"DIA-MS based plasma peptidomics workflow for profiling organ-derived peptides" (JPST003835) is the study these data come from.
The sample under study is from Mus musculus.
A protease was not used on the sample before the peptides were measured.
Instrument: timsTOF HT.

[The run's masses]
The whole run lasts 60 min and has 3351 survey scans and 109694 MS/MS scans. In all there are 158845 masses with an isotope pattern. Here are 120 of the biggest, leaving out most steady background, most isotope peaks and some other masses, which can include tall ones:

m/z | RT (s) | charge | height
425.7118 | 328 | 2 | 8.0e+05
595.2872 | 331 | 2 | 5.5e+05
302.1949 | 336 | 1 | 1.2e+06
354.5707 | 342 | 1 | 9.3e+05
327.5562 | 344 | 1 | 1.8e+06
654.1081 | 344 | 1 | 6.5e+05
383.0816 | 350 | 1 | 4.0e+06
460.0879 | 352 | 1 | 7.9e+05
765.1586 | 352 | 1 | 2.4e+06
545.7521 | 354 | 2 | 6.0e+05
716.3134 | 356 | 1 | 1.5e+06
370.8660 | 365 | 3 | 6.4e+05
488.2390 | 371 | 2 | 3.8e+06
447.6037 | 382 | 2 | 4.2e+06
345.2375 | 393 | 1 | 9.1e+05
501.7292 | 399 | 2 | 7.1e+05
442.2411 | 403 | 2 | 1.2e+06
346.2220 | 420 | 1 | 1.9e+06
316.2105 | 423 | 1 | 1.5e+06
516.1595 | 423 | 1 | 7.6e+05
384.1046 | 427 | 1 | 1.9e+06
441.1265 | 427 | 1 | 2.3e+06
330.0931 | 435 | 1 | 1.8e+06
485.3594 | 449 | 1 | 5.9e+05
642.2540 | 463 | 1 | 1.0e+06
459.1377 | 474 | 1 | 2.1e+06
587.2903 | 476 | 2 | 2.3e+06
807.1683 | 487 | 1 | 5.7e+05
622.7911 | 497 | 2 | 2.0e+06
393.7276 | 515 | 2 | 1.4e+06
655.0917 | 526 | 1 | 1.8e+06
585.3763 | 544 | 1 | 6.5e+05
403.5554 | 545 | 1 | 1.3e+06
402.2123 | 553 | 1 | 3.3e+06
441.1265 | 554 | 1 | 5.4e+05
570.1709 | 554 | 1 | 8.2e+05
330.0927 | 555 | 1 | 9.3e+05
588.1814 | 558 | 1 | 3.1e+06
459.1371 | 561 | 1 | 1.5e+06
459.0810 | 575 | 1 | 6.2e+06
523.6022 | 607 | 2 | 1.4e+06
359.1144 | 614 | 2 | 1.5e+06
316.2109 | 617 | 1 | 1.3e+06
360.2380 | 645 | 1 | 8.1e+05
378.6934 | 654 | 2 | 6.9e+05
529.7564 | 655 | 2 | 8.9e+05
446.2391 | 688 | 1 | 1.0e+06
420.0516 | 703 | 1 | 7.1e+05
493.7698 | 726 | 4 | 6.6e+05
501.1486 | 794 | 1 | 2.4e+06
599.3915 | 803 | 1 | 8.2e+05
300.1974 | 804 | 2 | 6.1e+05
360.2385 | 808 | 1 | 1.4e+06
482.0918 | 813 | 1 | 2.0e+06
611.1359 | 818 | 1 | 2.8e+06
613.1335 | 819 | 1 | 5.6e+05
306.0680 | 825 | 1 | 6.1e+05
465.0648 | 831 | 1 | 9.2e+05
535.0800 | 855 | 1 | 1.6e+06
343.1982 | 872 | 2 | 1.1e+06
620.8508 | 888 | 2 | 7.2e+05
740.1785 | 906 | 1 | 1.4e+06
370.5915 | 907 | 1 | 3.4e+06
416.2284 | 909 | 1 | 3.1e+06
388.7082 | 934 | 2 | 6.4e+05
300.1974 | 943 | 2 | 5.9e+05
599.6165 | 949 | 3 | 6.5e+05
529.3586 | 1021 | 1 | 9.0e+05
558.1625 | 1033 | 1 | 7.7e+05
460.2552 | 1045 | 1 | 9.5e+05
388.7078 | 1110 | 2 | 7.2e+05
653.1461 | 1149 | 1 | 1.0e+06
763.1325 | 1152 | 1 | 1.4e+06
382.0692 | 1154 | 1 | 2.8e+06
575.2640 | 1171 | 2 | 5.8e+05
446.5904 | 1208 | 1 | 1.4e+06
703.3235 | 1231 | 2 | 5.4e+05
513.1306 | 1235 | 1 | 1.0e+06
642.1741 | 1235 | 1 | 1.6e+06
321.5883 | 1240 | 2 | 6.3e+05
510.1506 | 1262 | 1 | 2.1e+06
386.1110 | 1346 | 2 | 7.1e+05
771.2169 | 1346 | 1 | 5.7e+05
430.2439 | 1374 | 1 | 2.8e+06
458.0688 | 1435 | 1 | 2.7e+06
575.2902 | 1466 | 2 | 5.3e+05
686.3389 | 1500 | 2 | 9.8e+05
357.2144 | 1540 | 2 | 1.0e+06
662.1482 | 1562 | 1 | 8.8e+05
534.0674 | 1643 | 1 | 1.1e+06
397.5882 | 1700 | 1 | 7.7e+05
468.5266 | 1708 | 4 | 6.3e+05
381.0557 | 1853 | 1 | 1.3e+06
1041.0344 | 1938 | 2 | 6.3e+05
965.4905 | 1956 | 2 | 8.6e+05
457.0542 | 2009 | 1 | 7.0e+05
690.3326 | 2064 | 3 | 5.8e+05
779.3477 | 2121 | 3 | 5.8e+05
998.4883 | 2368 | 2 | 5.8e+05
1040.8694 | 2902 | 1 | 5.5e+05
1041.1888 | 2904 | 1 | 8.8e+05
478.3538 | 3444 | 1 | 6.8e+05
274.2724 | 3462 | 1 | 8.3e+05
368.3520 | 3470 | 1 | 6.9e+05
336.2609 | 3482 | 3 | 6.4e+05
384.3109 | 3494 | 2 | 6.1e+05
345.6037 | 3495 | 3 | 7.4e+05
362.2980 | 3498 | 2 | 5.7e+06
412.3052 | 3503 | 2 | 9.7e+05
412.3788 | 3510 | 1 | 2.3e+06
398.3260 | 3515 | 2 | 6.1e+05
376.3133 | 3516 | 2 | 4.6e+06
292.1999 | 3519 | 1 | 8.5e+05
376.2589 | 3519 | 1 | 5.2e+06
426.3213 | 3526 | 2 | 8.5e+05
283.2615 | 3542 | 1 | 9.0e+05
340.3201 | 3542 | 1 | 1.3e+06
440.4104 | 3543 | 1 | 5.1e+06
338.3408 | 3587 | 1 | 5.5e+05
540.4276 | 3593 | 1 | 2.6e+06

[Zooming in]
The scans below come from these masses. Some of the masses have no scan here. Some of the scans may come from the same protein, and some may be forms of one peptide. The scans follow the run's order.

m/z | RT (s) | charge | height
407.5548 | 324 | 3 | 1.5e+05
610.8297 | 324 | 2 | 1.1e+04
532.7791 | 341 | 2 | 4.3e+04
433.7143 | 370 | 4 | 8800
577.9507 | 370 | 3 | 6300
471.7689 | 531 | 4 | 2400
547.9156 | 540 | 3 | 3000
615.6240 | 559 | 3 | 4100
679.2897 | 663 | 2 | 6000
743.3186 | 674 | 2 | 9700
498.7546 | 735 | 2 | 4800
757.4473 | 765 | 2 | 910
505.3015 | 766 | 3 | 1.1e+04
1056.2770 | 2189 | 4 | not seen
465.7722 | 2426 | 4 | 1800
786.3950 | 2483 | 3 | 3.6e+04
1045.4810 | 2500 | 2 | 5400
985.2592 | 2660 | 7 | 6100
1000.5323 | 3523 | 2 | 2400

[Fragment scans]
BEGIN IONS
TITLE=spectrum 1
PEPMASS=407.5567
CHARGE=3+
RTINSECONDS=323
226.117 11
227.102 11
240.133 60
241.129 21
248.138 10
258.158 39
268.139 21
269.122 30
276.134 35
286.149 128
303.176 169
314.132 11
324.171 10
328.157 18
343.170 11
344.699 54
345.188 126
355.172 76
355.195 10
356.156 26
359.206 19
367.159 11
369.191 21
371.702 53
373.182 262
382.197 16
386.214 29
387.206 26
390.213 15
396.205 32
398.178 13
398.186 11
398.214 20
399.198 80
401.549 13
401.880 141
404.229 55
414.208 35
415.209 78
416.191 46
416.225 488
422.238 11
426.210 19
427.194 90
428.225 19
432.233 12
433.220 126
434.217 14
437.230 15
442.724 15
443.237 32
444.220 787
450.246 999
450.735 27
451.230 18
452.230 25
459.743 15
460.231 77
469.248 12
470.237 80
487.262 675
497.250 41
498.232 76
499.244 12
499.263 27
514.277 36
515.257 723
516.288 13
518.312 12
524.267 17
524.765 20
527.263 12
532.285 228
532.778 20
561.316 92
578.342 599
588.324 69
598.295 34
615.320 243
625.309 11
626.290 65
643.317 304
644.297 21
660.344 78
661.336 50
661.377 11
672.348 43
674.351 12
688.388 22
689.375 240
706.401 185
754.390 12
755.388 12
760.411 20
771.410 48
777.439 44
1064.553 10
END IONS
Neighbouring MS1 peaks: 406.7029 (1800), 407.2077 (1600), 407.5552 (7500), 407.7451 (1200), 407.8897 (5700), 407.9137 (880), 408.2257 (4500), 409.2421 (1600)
Explained peaks:
303.176  y2
450.246  y3
578.342  y4
706.401  y5
777.439  y6
1064.553  y9
532.778  y9++
286.149  b2
373.182  b3
444.220  b4
515.257  b5
643.317  b6
771.410  b7
386.214  b7++
459.743  b8++
432.233  y3-H2O
433.220  y3-NH3
561.316  y4-NH3
689.375  y5-NH3
760.411  y6-NH3
416.225  y7-NH3++
524.267  y9-NH3++
268.139  b2-H2O
269.122  b2-NH3
355.172  b3-H2O
356.156  b3-NH3
426.210  b4-H2O
427.194  b4-NH3
497.250  b5-H2O
498.232  b5-NH3
625.309  b6-H2O
626.290  b6-NH3
754.390  b7-NH3
450.735  b8-H2O++
451.230  b8-NH3++
258.158  a2
345.188  a3
487.262  a5
615.320  a6
401.549  precursor-H2O+++
401.880  precursor-NH3+++
248.138  internal-FQ-CO
276.134  internal-FQ
404.229  internal-QKF
532.285  internal-QKFQ
524.765  y9-NH3++ M+1
Top hit: RESAAQKFQR
Assignment confidence: confident
Alternative assignments: none
Protein: Ribonuclease pancreatic (Rnase1, P00683)

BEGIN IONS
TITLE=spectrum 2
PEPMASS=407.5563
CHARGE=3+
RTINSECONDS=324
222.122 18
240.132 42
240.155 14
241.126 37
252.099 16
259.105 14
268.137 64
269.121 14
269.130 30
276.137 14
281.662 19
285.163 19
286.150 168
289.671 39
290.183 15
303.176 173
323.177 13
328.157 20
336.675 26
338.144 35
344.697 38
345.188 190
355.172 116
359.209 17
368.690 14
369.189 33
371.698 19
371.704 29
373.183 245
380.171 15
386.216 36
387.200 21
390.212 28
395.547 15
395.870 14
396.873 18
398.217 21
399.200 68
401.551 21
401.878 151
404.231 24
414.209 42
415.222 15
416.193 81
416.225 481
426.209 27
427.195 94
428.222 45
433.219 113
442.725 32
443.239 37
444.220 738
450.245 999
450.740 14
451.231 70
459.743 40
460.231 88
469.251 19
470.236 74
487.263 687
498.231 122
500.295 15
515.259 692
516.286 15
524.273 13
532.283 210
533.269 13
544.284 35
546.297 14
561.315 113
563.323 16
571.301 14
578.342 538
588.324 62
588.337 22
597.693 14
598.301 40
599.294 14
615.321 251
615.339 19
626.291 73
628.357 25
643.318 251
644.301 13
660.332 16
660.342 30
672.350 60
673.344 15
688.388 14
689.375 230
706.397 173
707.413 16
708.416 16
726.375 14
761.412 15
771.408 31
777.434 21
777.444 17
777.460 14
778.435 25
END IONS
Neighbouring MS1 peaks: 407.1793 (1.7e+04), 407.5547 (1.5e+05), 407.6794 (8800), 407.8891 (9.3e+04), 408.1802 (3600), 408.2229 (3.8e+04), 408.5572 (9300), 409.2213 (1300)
Same precursor as scan 1 and at about the same time. Shared peaks include that scan's b7, b7++, b8++, y2, y3, y4, y5 and y6.
Explained peaks:
303.176  y2
450.245  y3
578.342  y4
289.671  y4++
706.397  y5
777.434  y6
286.150  b2
373.183  b3
444.220  b4
515.259  b5
643.318  b6
771.408  b7
386.216  b7++
459.743  b8++
433.219  y3-NH3
561.315  y4-NH3
689.375  y5-NH3
416.225  y7-NH3++
524.273  y9-NH3++
268.137  b2-H2O
269.121  b2-NH3
355.172  b3-H2O
426.209  b4-H2O
427.195  b4-NH3
498.231  b5-NH3
626.291  b6-NH3
450.740  b8-H2O++
451.231  b8-NH3++
345.188  a3
487.263  a5
615.321  a6
401.551  precursor-H2O+++
401.878  precursor-NH3+++
404.231  internal-QKF
532.283  internal-QKFQ
Top hit: RESAAQKFQR
Assignment confidence: confident
Alternative assignments: none
Protein: Ribonuclease pancreatic (Rnase1, P00683)

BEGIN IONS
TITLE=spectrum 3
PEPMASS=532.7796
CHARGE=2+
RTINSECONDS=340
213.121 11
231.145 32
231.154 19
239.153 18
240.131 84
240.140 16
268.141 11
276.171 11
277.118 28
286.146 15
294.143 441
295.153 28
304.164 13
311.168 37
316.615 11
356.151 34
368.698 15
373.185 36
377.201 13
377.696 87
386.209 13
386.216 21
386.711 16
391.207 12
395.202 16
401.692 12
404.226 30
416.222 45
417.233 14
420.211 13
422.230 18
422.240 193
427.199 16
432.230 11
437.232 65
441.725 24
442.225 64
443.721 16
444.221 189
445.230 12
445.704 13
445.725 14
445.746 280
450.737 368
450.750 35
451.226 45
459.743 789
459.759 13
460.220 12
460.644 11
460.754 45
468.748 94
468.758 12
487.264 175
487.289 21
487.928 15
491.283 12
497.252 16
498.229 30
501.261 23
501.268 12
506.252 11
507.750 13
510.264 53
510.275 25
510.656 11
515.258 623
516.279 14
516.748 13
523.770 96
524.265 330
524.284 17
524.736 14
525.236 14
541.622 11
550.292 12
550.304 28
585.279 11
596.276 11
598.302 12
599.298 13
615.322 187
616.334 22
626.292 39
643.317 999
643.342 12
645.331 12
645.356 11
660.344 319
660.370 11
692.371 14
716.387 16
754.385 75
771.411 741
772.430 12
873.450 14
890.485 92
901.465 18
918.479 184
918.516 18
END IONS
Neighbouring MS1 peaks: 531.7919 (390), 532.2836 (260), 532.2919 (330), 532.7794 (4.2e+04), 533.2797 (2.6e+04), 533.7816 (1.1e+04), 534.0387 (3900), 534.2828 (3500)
Relative to scan 2, the neutral mass is about 156.10 Da lighter. Shared peaks include that scan's b3, b4, b5, b6, b7, b7++ and b8++. Shifted by that mass: scan 2's y3 to 294.143 (y2 here), y4 to 422.240 (y3 here), y5 to 550.304 (y4 here).
Explained peaks:
294.143  y2
422.240  y3
550.304  y4
311.168  y5++
692.371  y6
373.185  b3
444.221  b4
515.258  b5
643.317  b6
771.411  b7
386.209  b7++
918.479  b8
459.743  b8++
277.118  y2-NH3
404.226  y3-H2O
445.725  y8-H2O++
268.141  b2-H2O
497.252  b5-H2O
498.229  b5-NH3
626.292  b6-NH3
754.385  b7-NH3
377.201  b7-H2O++
377.696  b7-NH3++
450.737  b8-H2O++
451.226  b8-NH3++
487.264  a5
615.322  a6
890.485  a8
523.770  precursor-H2O++
524.265  precursor-NH3++
276.171  internal-KF
Top hit: RESAAQKFQ
Assignment confidence: confident
Alternative assignments: none
Protein: Ribonuclease pancreatic (Rnase1, P00683)

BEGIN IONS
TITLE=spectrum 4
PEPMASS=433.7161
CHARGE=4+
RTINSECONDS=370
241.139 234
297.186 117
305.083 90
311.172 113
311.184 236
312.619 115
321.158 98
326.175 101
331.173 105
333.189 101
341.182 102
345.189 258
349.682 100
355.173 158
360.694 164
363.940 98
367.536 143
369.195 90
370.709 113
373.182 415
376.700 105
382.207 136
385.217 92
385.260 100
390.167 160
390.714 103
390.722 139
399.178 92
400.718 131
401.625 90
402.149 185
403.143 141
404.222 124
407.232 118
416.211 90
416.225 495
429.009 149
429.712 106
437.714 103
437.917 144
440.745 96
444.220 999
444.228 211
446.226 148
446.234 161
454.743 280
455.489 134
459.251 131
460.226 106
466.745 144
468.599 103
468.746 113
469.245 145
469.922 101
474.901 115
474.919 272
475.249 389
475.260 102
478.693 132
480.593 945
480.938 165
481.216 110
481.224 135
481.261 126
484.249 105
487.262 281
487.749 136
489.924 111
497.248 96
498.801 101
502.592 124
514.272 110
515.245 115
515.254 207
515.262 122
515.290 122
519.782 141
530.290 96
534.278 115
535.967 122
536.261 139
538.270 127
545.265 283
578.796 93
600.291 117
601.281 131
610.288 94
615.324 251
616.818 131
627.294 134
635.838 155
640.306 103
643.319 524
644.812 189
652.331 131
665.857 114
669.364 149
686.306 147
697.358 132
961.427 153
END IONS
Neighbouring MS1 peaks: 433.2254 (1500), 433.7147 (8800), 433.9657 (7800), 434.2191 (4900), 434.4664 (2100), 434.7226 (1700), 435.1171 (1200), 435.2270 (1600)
Compared with scan 1, the neutral mass is about 511.19 Da heavier. The peaks in common include that scan's b3, b4, b5 and b6. Shifted by that mass: that scan's y3 to 961.427 (y7 here).
Explained peaks:
402.149  y3
686.306  y5
961.427  y7
481.216  y7++
545.265  y8++
644.812  y10++
373.182  b3
444.220  b4
515.254  b5
643.319  b6
665.857  b11++
444.228  b11+++
489.924  b12+++
399.178  y6-NH3++
536.261  y8-H2O++
600.291  y9-H2O++
355.173  b3-H2O
497.248  b5-H2O
515.262  b9-NH3++
345.189  a3
416.225  a4
487.262  a5
615.324  a6
Top hit: RESAAQKFQRQHMD
Assignment confidence: confident
Alternative assignments: none
Protein: Ribonuclease pancreatic (Rnase1, P00683)

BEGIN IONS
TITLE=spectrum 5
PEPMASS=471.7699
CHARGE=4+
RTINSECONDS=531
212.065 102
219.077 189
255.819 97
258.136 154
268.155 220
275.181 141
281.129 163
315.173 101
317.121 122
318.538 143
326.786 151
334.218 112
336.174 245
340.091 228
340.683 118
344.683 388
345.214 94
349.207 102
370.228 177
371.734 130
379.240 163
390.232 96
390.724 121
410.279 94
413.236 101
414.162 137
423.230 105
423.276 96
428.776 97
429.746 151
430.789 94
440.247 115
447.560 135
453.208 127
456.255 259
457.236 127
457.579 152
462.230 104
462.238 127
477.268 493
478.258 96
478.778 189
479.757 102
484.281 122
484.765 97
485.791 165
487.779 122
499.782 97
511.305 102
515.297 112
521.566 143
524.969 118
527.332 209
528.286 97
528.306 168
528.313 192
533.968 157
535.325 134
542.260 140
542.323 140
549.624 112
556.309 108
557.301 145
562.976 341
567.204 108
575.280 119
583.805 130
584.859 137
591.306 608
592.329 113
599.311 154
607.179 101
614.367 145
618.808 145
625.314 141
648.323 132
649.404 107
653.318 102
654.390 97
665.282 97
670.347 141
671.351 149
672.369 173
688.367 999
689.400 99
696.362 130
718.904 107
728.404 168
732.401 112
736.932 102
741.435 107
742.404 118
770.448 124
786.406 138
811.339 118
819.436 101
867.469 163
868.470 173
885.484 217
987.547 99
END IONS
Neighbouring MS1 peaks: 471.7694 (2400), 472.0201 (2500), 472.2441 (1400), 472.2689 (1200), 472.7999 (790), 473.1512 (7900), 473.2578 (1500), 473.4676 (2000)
Explained peaks:
390.232  y3
477.268  y4
591.306  y5
688.367  y6
344.683  y6++
987.547  y9
672.369  y13++
413.236  b4
670.347  y6-H2O
336.174  y6-NH3++
414.162  internal-PNSD
457.236  internal-DVKN
542.260  internal-PNSDK
Top hit: VVDVKNGKGSVLPNSDKK
Assignment confidence: fairly confident
Alternative assignments: none
Protein: Sterol carrier protein 2 (Scp2, P32020)

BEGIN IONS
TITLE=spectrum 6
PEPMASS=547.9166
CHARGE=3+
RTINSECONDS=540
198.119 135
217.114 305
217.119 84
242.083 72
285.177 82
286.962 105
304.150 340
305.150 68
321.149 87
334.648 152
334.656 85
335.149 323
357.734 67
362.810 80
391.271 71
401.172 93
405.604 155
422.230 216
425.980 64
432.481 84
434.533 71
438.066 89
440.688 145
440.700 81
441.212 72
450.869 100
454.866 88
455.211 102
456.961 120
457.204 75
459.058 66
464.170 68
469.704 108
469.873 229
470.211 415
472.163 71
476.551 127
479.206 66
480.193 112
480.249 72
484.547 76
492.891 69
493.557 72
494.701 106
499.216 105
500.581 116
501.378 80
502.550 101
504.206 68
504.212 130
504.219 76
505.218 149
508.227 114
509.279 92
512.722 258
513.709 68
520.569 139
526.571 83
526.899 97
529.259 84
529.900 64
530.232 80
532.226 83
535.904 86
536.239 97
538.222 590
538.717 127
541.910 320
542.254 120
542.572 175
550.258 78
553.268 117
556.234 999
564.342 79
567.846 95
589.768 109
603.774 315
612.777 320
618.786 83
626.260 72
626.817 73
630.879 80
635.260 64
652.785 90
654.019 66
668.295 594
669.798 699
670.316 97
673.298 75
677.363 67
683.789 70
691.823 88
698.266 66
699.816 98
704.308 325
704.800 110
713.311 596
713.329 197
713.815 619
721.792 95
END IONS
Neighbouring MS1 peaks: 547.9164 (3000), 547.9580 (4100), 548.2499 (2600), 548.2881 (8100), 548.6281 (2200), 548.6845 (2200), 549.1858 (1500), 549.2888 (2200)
Explained peaks:
217.119  y2
304.150  y3
422.230  b3
553.268  b4
668.295  b5
334.648  b5++
440.688  b7++
512.722  b9++
556.234  b10++
612.777  b11++
669.798  b12++
713.311  b13++
401.172  y4-NH3
536.239  b4-NH3
504.206  b9-NH3++
603.774  b11-H2O++
704.308  b13-H2O++
704.800  b13-NH3++
541.910  precursor-H2O+++
713.815  b13++ M+1
Top hit: RQHMDPDGSSINSPT
Assignment confidence: confident
Alternative assignments: none
Protein: Ribonuclease pancreatic (Rnase1, P00683)

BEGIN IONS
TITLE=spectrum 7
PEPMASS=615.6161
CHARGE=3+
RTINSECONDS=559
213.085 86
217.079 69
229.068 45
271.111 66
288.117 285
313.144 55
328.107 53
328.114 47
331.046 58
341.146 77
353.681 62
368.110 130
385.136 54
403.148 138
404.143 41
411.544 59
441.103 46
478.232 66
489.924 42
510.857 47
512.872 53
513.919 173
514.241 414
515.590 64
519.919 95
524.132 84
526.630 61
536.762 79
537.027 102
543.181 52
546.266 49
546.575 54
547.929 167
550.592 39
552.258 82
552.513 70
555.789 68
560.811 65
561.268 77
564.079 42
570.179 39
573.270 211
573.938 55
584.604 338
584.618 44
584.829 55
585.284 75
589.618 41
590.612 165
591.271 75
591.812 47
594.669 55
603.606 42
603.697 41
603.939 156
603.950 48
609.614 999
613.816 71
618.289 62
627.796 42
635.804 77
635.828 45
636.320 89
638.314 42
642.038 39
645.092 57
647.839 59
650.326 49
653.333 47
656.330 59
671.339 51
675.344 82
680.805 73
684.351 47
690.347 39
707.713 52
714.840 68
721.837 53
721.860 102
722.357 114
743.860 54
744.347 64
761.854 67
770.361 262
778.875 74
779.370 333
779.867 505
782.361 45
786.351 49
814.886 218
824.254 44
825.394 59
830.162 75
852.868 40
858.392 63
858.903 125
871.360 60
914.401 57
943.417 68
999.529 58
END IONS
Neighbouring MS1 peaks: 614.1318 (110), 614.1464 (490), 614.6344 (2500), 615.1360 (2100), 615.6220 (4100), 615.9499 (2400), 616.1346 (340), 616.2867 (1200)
Explained peaks:
403.148  y4
743.860  y12++
814.886  y14++
858.392  y15++
217.079  b2
288.117  b3
656.330  b11++
721.860  b12++
779.370  b13++
385.136  y4-H2O
341.146  b4-H2O
770.361  b13-H2O++
609.614  precursor-H2O+++
328.114  internal-DPD
722.357  b12++ M+1
779.867  b13++ M+1
Top hit: ESAAQKFQRQHMDPDG
Assignment confidence: fairly confident
Alternative assignments: none
Protein: Ribonuclease pancreatic (Rnase1, P00683)

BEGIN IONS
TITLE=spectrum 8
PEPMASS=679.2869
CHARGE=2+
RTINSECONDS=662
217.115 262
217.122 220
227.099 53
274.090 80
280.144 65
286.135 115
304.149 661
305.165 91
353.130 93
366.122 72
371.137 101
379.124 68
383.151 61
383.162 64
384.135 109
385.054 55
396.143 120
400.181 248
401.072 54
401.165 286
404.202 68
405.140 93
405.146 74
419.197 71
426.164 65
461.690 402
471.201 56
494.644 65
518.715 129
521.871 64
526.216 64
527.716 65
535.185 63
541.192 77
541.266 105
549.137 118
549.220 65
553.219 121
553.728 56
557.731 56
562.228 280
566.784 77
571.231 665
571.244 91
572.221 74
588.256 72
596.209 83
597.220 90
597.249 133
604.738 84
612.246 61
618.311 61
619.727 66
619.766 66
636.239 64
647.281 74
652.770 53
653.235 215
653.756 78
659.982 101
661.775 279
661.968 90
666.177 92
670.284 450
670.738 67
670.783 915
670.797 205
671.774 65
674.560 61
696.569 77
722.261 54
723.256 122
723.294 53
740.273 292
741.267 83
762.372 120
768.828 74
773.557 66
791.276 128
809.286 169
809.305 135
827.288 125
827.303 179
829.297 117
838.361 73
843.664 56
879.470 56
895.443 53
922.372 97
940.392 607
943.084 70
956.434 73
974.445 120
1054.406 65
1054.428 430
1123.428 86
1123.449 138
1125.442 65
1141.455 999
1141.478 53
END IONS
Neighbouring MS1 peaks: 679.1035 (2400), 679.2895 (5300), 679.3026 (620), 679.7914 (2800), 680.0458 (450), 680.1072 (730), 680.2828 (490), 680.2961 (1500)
Compared with scan 6, the neutral mass is about 284.17 Da lighter. Recurring here: scan 6's y2 and y3. Shifted by that mass, divided by the ion's charge: scan 6's b5 to 384.135 (b3 here), b12++ to 527.716 (b10++ here), b13++ to 571.231 (b11++ here).
Explained peaks:
217.115  y2
304.149  y3
618.311  y6
762.372  y8
974.445  y10
384.135  b3
596.209  b5
653.235  b6
740.273  b7
827.303  b8
940.392  b9
1054.428  b10
527.716  b10++
1141.455  b11
571.231  b11++
619.766  b12++
286.135  y3-H2O
400.181  y4-H2O
401.165  y4-NH3
956.434  y10-H2O
366.122  b3-H2O
722.261  b7-H2O
809.286  b8-H2O
405.146  b8-H2O++
922.372  b9-H2O
461.690  b9-H2O++
518.715  b10-H2O++
1123.449  b11-H2O
562.228  b11-H2O++
670.284  precursor-H2O++
670.783  precursor-NH3++
Top hit: HMDPDGSSINSPT
Assignment confidence: confident
Alternative assignments: none
Protein: Ribonuclease pancreatic (Rnase1, P00683)

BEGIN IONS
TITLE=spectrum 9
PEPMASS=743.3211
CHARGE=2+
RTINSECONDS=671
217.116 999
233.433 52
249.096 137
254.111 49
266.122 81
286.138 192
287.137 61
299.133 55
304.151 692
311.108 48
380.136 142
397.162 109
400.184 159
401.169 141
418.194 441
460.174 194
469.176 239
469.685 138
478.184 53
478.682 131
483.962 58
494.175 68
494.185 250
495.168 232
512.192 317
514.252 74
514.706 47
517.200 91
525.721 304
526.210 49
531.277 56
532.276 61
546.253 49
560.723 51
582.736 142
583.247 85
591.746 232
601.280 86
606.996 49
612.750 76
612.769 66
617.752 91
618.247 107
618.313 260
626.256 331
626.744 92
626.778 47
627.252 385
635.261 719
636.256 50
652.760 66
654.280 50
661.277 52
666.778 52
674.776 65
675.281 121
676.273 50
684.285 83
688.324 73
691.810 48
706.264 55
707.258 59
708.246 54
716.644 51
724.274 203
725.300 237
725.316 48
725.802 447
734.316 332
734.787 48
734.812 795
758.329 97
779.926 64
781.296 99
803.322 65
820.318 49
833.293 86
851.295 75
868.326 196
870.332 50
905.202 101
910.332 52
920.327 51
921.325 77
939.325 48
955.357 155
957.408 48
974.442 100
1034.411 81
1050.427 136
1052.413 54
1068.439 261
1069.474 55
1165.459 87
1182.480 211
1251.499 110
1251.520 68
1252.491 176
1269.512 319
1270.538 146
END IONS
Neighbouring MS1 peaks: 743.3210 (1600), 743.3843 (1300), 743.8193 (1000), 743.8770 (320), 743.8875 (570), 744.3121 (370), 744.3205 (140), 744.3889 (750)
Against scan 8, this peptide measures about 128.07 Da heavier. Shared peaks include that scan's y2, y3, y6 and y10. Moved by the same mass: scan 8's b3 to 512.192 (b4 here), b5 to 724.274 (b6 here), b6 to 781.296 (b7 here), b7 to 868.326 (b8 here), b8 to 955.357 (b9 here).
Explained peaks:
217.116  y2
304.151  y3
418.194  y4
531.277  y5
618.313  y6
974.442  y10
266.122  b2
397.162  b3
512.192  b4
724.274  b6
781.296  b7
868.326  b8
955.357  b9
478.184  b9++
1068.439  b10
1182.480  b11
591.746  b11++
1269.512  b12
635.261  b12++
286.138  y3-H2O
400.184  y4-H2O
401.169  y4-NH3
514.252  y5-NH3
601.280  y6-NH3
688.324  y7-NH3
957.408  y10-NH3
249.096  b2-NH3
380.136  b3-NH3
494.185  b4-H2O
495.168  b4-NH3
706.264  b6-H2O
707.258  b6-NH3
851.295  b8-NH3
469.176  b9-H2O++
1050.427  b10-H2O
525.721  b10-H2O++
526.210  b10-NH3++
1165.459  b11-NH3
582.736  b11-H2O++
1251.499  b12-H2O
1252.491  b12-NH3
626.256  b12-H2O++
626.744  b12-NH3++
674.776  b13-H2O++
675.281  b13-NH3++
734.316  precursor-H2O++
734.812  precursor-NH3++
299.133  internal-NSP
Top hit: QHMDPDGSSINSPT
Assignment confidence: confident
Alternative assignments: none
Protein: Ribonuclease pancreatic (Rnase1, P00683)

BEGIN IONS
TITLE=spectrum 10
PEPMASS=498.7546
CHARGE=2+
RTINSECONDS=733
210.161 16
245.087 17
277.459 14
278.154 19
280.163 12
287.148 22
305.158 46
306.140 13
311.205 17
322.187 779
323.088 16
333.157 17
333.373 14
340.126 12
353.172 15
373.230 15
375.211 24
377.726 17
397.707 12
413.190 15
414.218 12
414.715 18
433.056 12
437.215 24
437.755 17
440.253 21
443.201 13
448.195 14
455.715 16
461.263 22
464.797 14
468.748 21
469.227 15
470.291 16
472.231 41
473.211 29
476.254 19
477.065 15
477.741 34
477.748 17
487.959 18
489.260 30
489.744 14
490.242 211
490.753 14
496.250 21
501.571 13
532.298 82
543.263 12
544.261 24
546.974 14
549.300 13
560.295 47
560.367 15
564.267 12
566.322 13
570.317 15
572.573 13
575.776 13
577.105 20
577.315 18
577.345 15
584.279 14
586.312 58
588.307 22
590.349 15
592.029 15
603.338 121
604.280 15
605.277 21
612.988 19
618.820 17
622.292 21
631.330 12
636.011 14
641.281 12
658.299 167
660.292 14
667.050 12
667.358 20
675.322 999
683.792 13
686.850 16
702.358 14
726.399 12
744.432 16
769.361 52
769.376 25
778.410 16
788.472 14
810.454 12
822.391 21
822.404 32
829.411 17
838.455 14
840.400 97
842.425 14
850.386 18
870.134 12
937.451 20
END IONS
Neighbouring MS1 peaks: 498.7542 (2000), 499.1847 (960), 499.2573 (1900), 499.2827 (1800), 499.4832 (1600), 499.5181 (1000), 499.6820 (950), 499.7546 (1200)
Explained peaks:
322.187  y2
437.215  y3
622.292  y5
769.361  y6
840.400  y7
375.211  b3
489.260  b4
560.295  b5
675.322  b6
822.391  b7
305.158  y2-NH3
604.280  y5-H2O
605.277  y5-NH3
472.231  b4-NH3
543.263  b5-NH3
658.299  b6-NH3
461.263  a4
532.298  a5
489.744  precursor-H2O++
490.242  precursor-NH3++
333.157  internal-AFN
Top hit: RAFNADFR
Assignment confidence: confident
Alternative assignments: none
Protein: Isovaleryl-CoA dehydrogenase, mitochondrial (Ivd, Q9JHI5)

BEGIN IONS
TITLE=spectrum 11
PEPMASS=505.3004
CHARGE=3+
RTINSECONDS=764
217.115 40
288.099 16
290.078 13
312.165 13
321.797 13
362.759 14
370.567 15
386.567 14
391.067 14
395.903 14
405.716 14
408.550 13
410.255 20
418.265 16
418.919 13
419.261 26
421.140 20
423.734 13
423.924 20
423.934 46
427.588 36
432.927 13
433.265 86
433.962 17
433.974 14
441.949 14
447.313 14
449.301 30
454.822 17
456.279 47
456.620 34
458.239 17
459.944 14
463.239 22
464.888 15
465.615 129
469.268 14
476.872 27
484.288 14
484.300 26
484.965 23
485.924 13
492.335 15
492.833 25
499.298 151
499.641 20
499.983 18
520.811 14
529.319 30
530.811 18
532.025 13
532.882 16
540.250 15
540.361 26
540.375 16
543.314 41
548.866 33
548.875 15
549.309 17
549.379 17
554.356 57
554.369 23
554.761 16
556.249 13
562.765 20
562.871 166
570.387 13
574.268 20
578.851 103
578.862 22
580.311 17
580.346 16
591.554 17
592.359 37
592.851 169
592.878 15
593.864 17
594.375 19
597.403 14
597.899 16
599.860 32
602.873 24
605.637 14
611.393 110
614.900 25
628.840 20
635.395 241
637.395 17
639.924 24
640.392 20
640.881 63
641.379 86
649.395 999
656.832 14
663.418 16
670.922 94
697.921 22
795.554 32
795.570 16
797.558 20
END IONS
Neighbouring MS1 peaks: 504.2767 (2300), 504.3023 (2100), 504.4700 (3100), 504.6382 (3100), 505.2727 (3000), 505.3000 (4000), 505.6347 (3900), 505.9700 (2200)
Explained peaks:
217.115  y2
570.387  y10++
670.922  y12++
288.099  b2
574.268  b5
543.314  b9++
592.851  b10++
649.395  b11++
697.921  b12++
556.249  b5-H2O
640.392  b11-H2O++
640.881  b11-NH3++
499.298  precursor-H2O+++
641.379  b11-NH3++ M+1
Top hit: (+42.01)-MNSKAKKRVVLPT
Assignment confidence: confident
Alternative assignments: none
Protein: UPF0449 protein C19orf25 homolog (Q9D7E4)

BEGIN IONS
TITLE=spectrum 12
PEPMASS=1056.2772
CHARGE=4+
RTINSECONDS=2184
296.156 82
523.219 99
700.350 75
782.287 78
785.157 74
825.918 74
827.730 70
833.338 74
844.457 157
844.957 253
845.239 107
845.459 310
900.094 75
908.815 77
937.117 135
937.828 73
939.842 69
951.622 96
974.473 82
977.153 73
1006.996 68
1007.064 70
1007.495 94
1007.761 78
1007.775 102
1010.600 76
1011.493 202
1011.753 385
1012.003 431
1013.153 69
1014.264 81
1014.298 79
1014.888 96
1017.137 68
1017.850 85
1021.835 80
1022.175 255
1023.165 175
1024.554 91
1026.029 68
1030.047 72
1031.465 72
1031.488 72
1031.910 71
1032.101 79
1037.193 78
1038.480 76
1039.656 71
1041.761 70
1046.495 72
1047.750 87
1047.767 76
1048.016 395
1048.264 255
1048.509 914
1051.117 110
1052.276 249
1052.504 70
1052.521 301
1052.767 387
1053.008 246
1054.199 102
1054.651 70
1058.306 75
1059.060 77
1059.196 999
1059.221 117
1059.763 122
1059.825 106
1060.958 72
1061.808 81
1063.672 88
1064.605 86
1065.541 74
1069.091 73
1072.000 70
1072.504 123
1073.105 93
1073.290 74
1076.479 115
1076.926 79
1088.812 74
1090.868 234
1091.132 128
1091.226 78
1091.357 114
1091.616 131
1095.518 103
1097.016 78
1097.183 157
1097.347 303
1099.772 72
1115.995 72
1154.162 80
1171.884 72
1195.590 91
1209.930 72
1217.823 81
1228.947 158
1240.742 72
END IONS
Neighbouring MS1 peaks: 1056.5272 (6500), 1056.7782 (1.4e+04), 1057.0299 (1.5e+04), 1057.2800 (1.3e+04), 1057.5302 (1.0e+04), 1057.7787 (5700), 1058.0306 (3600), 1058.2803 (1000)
Explained peaks: -
Top hit: unidentified

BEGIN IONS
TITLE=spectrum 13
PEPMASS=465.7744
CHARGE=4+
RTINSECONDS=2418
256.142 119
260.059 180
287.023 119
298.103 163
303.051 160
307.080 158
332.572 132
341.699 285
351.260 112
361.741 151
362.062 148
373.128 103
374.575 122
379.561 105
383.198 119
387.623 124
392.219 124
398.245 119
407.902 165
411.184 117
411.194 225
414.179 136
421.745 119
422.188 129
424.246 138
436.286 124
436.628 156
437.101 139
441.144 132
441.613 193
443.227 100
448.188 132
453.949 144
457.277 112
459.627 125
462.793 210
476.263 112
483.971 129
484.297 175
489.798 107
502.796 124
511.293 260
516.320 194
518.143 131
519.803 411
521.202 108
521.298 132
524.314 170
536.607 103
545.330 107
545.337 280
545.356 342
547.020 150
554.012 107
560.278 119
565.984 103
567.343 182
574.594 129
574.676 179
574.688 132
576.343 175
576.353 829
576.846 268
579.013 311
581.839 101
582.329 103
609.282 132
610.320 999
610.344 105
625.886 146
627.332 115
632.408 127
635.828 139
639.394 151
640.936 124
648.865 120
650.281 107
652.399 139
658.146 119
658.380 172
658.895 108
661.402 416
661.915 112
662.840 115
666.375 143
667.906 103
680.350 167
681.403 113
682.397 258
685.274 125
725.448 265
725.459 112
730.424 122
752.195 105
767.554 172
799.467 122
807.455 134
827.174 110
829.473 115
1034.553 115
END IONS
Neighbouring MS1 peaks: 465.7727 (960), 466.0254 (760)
Explained peaks: -
Top hit: no confident match

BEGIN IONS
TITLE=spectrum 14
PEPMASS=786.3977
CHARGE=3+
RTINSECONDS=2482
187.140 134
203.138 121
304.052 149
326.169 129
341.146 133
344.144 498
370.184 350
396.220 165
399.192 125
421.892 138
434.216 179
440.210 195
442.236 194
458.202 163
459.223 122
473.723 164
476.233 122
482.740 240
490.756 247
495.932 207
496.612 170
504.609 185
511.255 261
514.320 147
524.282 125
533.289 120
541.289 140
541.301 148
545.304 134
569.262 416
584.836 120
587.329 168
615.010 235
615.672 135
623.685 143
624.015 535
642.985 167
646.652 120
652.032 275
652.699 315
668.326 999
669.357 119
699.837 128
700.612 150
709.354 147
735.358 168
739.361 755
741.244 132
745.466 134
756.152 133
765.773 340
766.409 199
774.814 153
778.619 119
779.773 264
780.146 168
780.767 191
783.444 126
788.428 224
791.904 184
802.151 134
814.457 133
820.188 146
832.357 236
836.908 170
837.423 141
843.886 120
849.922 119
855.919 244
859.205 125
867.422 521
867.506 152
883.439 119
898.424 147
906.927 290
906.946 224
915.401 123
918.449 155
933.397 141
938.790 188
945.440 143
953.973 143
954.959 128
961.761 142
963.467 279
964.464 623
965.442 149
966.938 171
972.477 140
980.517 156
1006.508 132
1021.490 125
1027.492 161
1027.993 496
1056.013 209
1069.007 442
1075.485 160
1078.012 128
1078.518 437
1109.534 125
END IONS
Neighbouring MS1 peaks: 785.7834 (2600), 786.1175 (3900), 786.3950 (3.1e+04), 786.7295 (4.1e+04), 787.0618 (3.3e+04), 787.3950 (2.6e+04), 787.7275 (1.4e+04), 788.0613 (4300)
Explained peaks:
867.422  y8
434.216  y8++
739.361  b6
964.464  b8
1021.490  b9
1078.518  b10
Top hit: YVFLTDPQGGAEIVRGKDSTGF
Assignment confidence: tentative
Alternative assignments: none
Protein: Adhesion G-protein coupled receptor V1 (Adgrv1, Q8VHN7), if the peptide is right

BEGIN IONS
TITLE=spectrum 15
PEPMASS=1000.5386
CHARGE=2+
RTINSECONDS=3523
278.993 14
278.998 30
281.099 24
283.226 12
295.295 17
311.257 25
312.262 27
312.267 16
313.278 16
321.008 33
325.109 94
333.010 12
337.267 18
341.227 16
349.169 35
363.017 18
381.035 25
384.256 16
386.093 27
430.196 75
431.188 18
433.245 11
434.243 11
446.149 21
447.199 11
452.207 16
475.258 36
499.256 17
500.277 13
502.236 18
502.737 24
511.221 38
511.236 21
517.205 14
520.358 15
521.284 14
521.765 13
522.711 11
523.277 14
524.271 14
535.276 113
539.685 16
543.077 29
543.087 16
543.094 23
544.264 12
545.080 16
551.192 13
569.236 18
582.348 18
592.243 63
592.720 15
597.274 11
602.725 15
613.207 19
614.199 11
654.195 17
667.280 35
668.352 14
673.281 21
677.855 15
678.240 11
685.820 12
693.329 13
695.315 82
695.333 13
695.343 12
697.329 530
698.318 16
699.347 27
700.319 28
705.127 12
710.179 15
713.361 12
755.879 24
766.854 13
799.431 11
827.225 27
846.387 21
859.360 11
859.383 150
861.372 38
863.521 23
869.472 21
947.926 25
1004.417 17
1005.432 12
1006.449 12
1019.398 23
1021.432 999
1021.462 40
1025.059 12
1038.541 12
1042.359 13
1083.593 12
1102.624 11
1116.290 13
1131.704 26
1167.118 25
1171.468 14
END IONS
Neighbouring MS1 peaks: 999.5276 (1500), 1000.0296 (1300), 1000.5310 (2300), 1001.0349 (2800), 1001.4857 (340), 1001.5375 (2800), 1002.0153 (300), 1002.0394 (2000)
Explained peaks: -
Top hit: no peptide assigned

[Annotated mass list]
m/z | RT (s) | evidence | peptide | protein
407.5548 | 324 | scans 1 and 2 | RESAAQKFQR | Rnase1
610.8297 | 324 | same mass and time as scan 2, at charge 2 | RESAAQKFQR | Rnase1
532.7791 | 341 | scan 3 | RESAAQKFQ | Rnase1
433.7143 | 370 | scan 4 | RESAAQKFQRQHMD | Rnase1
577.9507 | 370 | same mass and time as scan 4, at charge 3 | RESAAQKFQRQHMD | Rnase1
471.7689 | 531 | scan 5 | VVDVKNGKGSVLPNSDKK | Scp2
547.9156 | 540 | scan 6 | RQHMDPDGSSINSPT | Rnase1
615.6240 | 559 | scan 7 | ESAAQKFQRQHMDPDG | Rnase1
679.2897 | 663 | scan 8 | HMDPDGSSINSPT | Rnase1
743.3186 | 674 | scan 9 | QHMDPDGSSINSPT | Rnase1
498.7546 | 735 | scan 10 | RAFNADFR | Ivd
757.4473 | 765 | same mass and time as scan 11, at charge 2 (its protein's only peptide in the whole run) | (+42.01)-MNSKAKKRVVLPT | UPF0449 protein C19orf25 homolog (Q9D7E4) (rests on one peptide)
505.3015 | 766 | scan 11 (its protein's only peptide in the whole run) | (+42.01)-MNSKAKKRVVLPT | UPF0449 protein C19orf25 homolog (Q9D7E4) (rests on one peptide)
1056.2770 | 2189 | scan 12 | no label | -
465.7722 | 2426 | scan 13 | no label | -
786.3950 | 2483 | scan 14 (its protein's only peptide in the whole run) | YVFLTDPQGGAEIVRGKDSTGF (uncertain) | Adgrv1, if the peptide is right (rests on one peptide)
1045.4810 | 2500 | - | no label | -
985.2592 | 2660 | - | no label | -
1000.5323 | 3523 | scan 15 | no label | -

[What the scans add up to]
- Scans 1, 2, 3, 4, 6, 7, 8 and 9: 7 peptides of Ribonuclease pancreatic (Rnase1, P00683). These scans cover residues 26-49 of its 149 residues.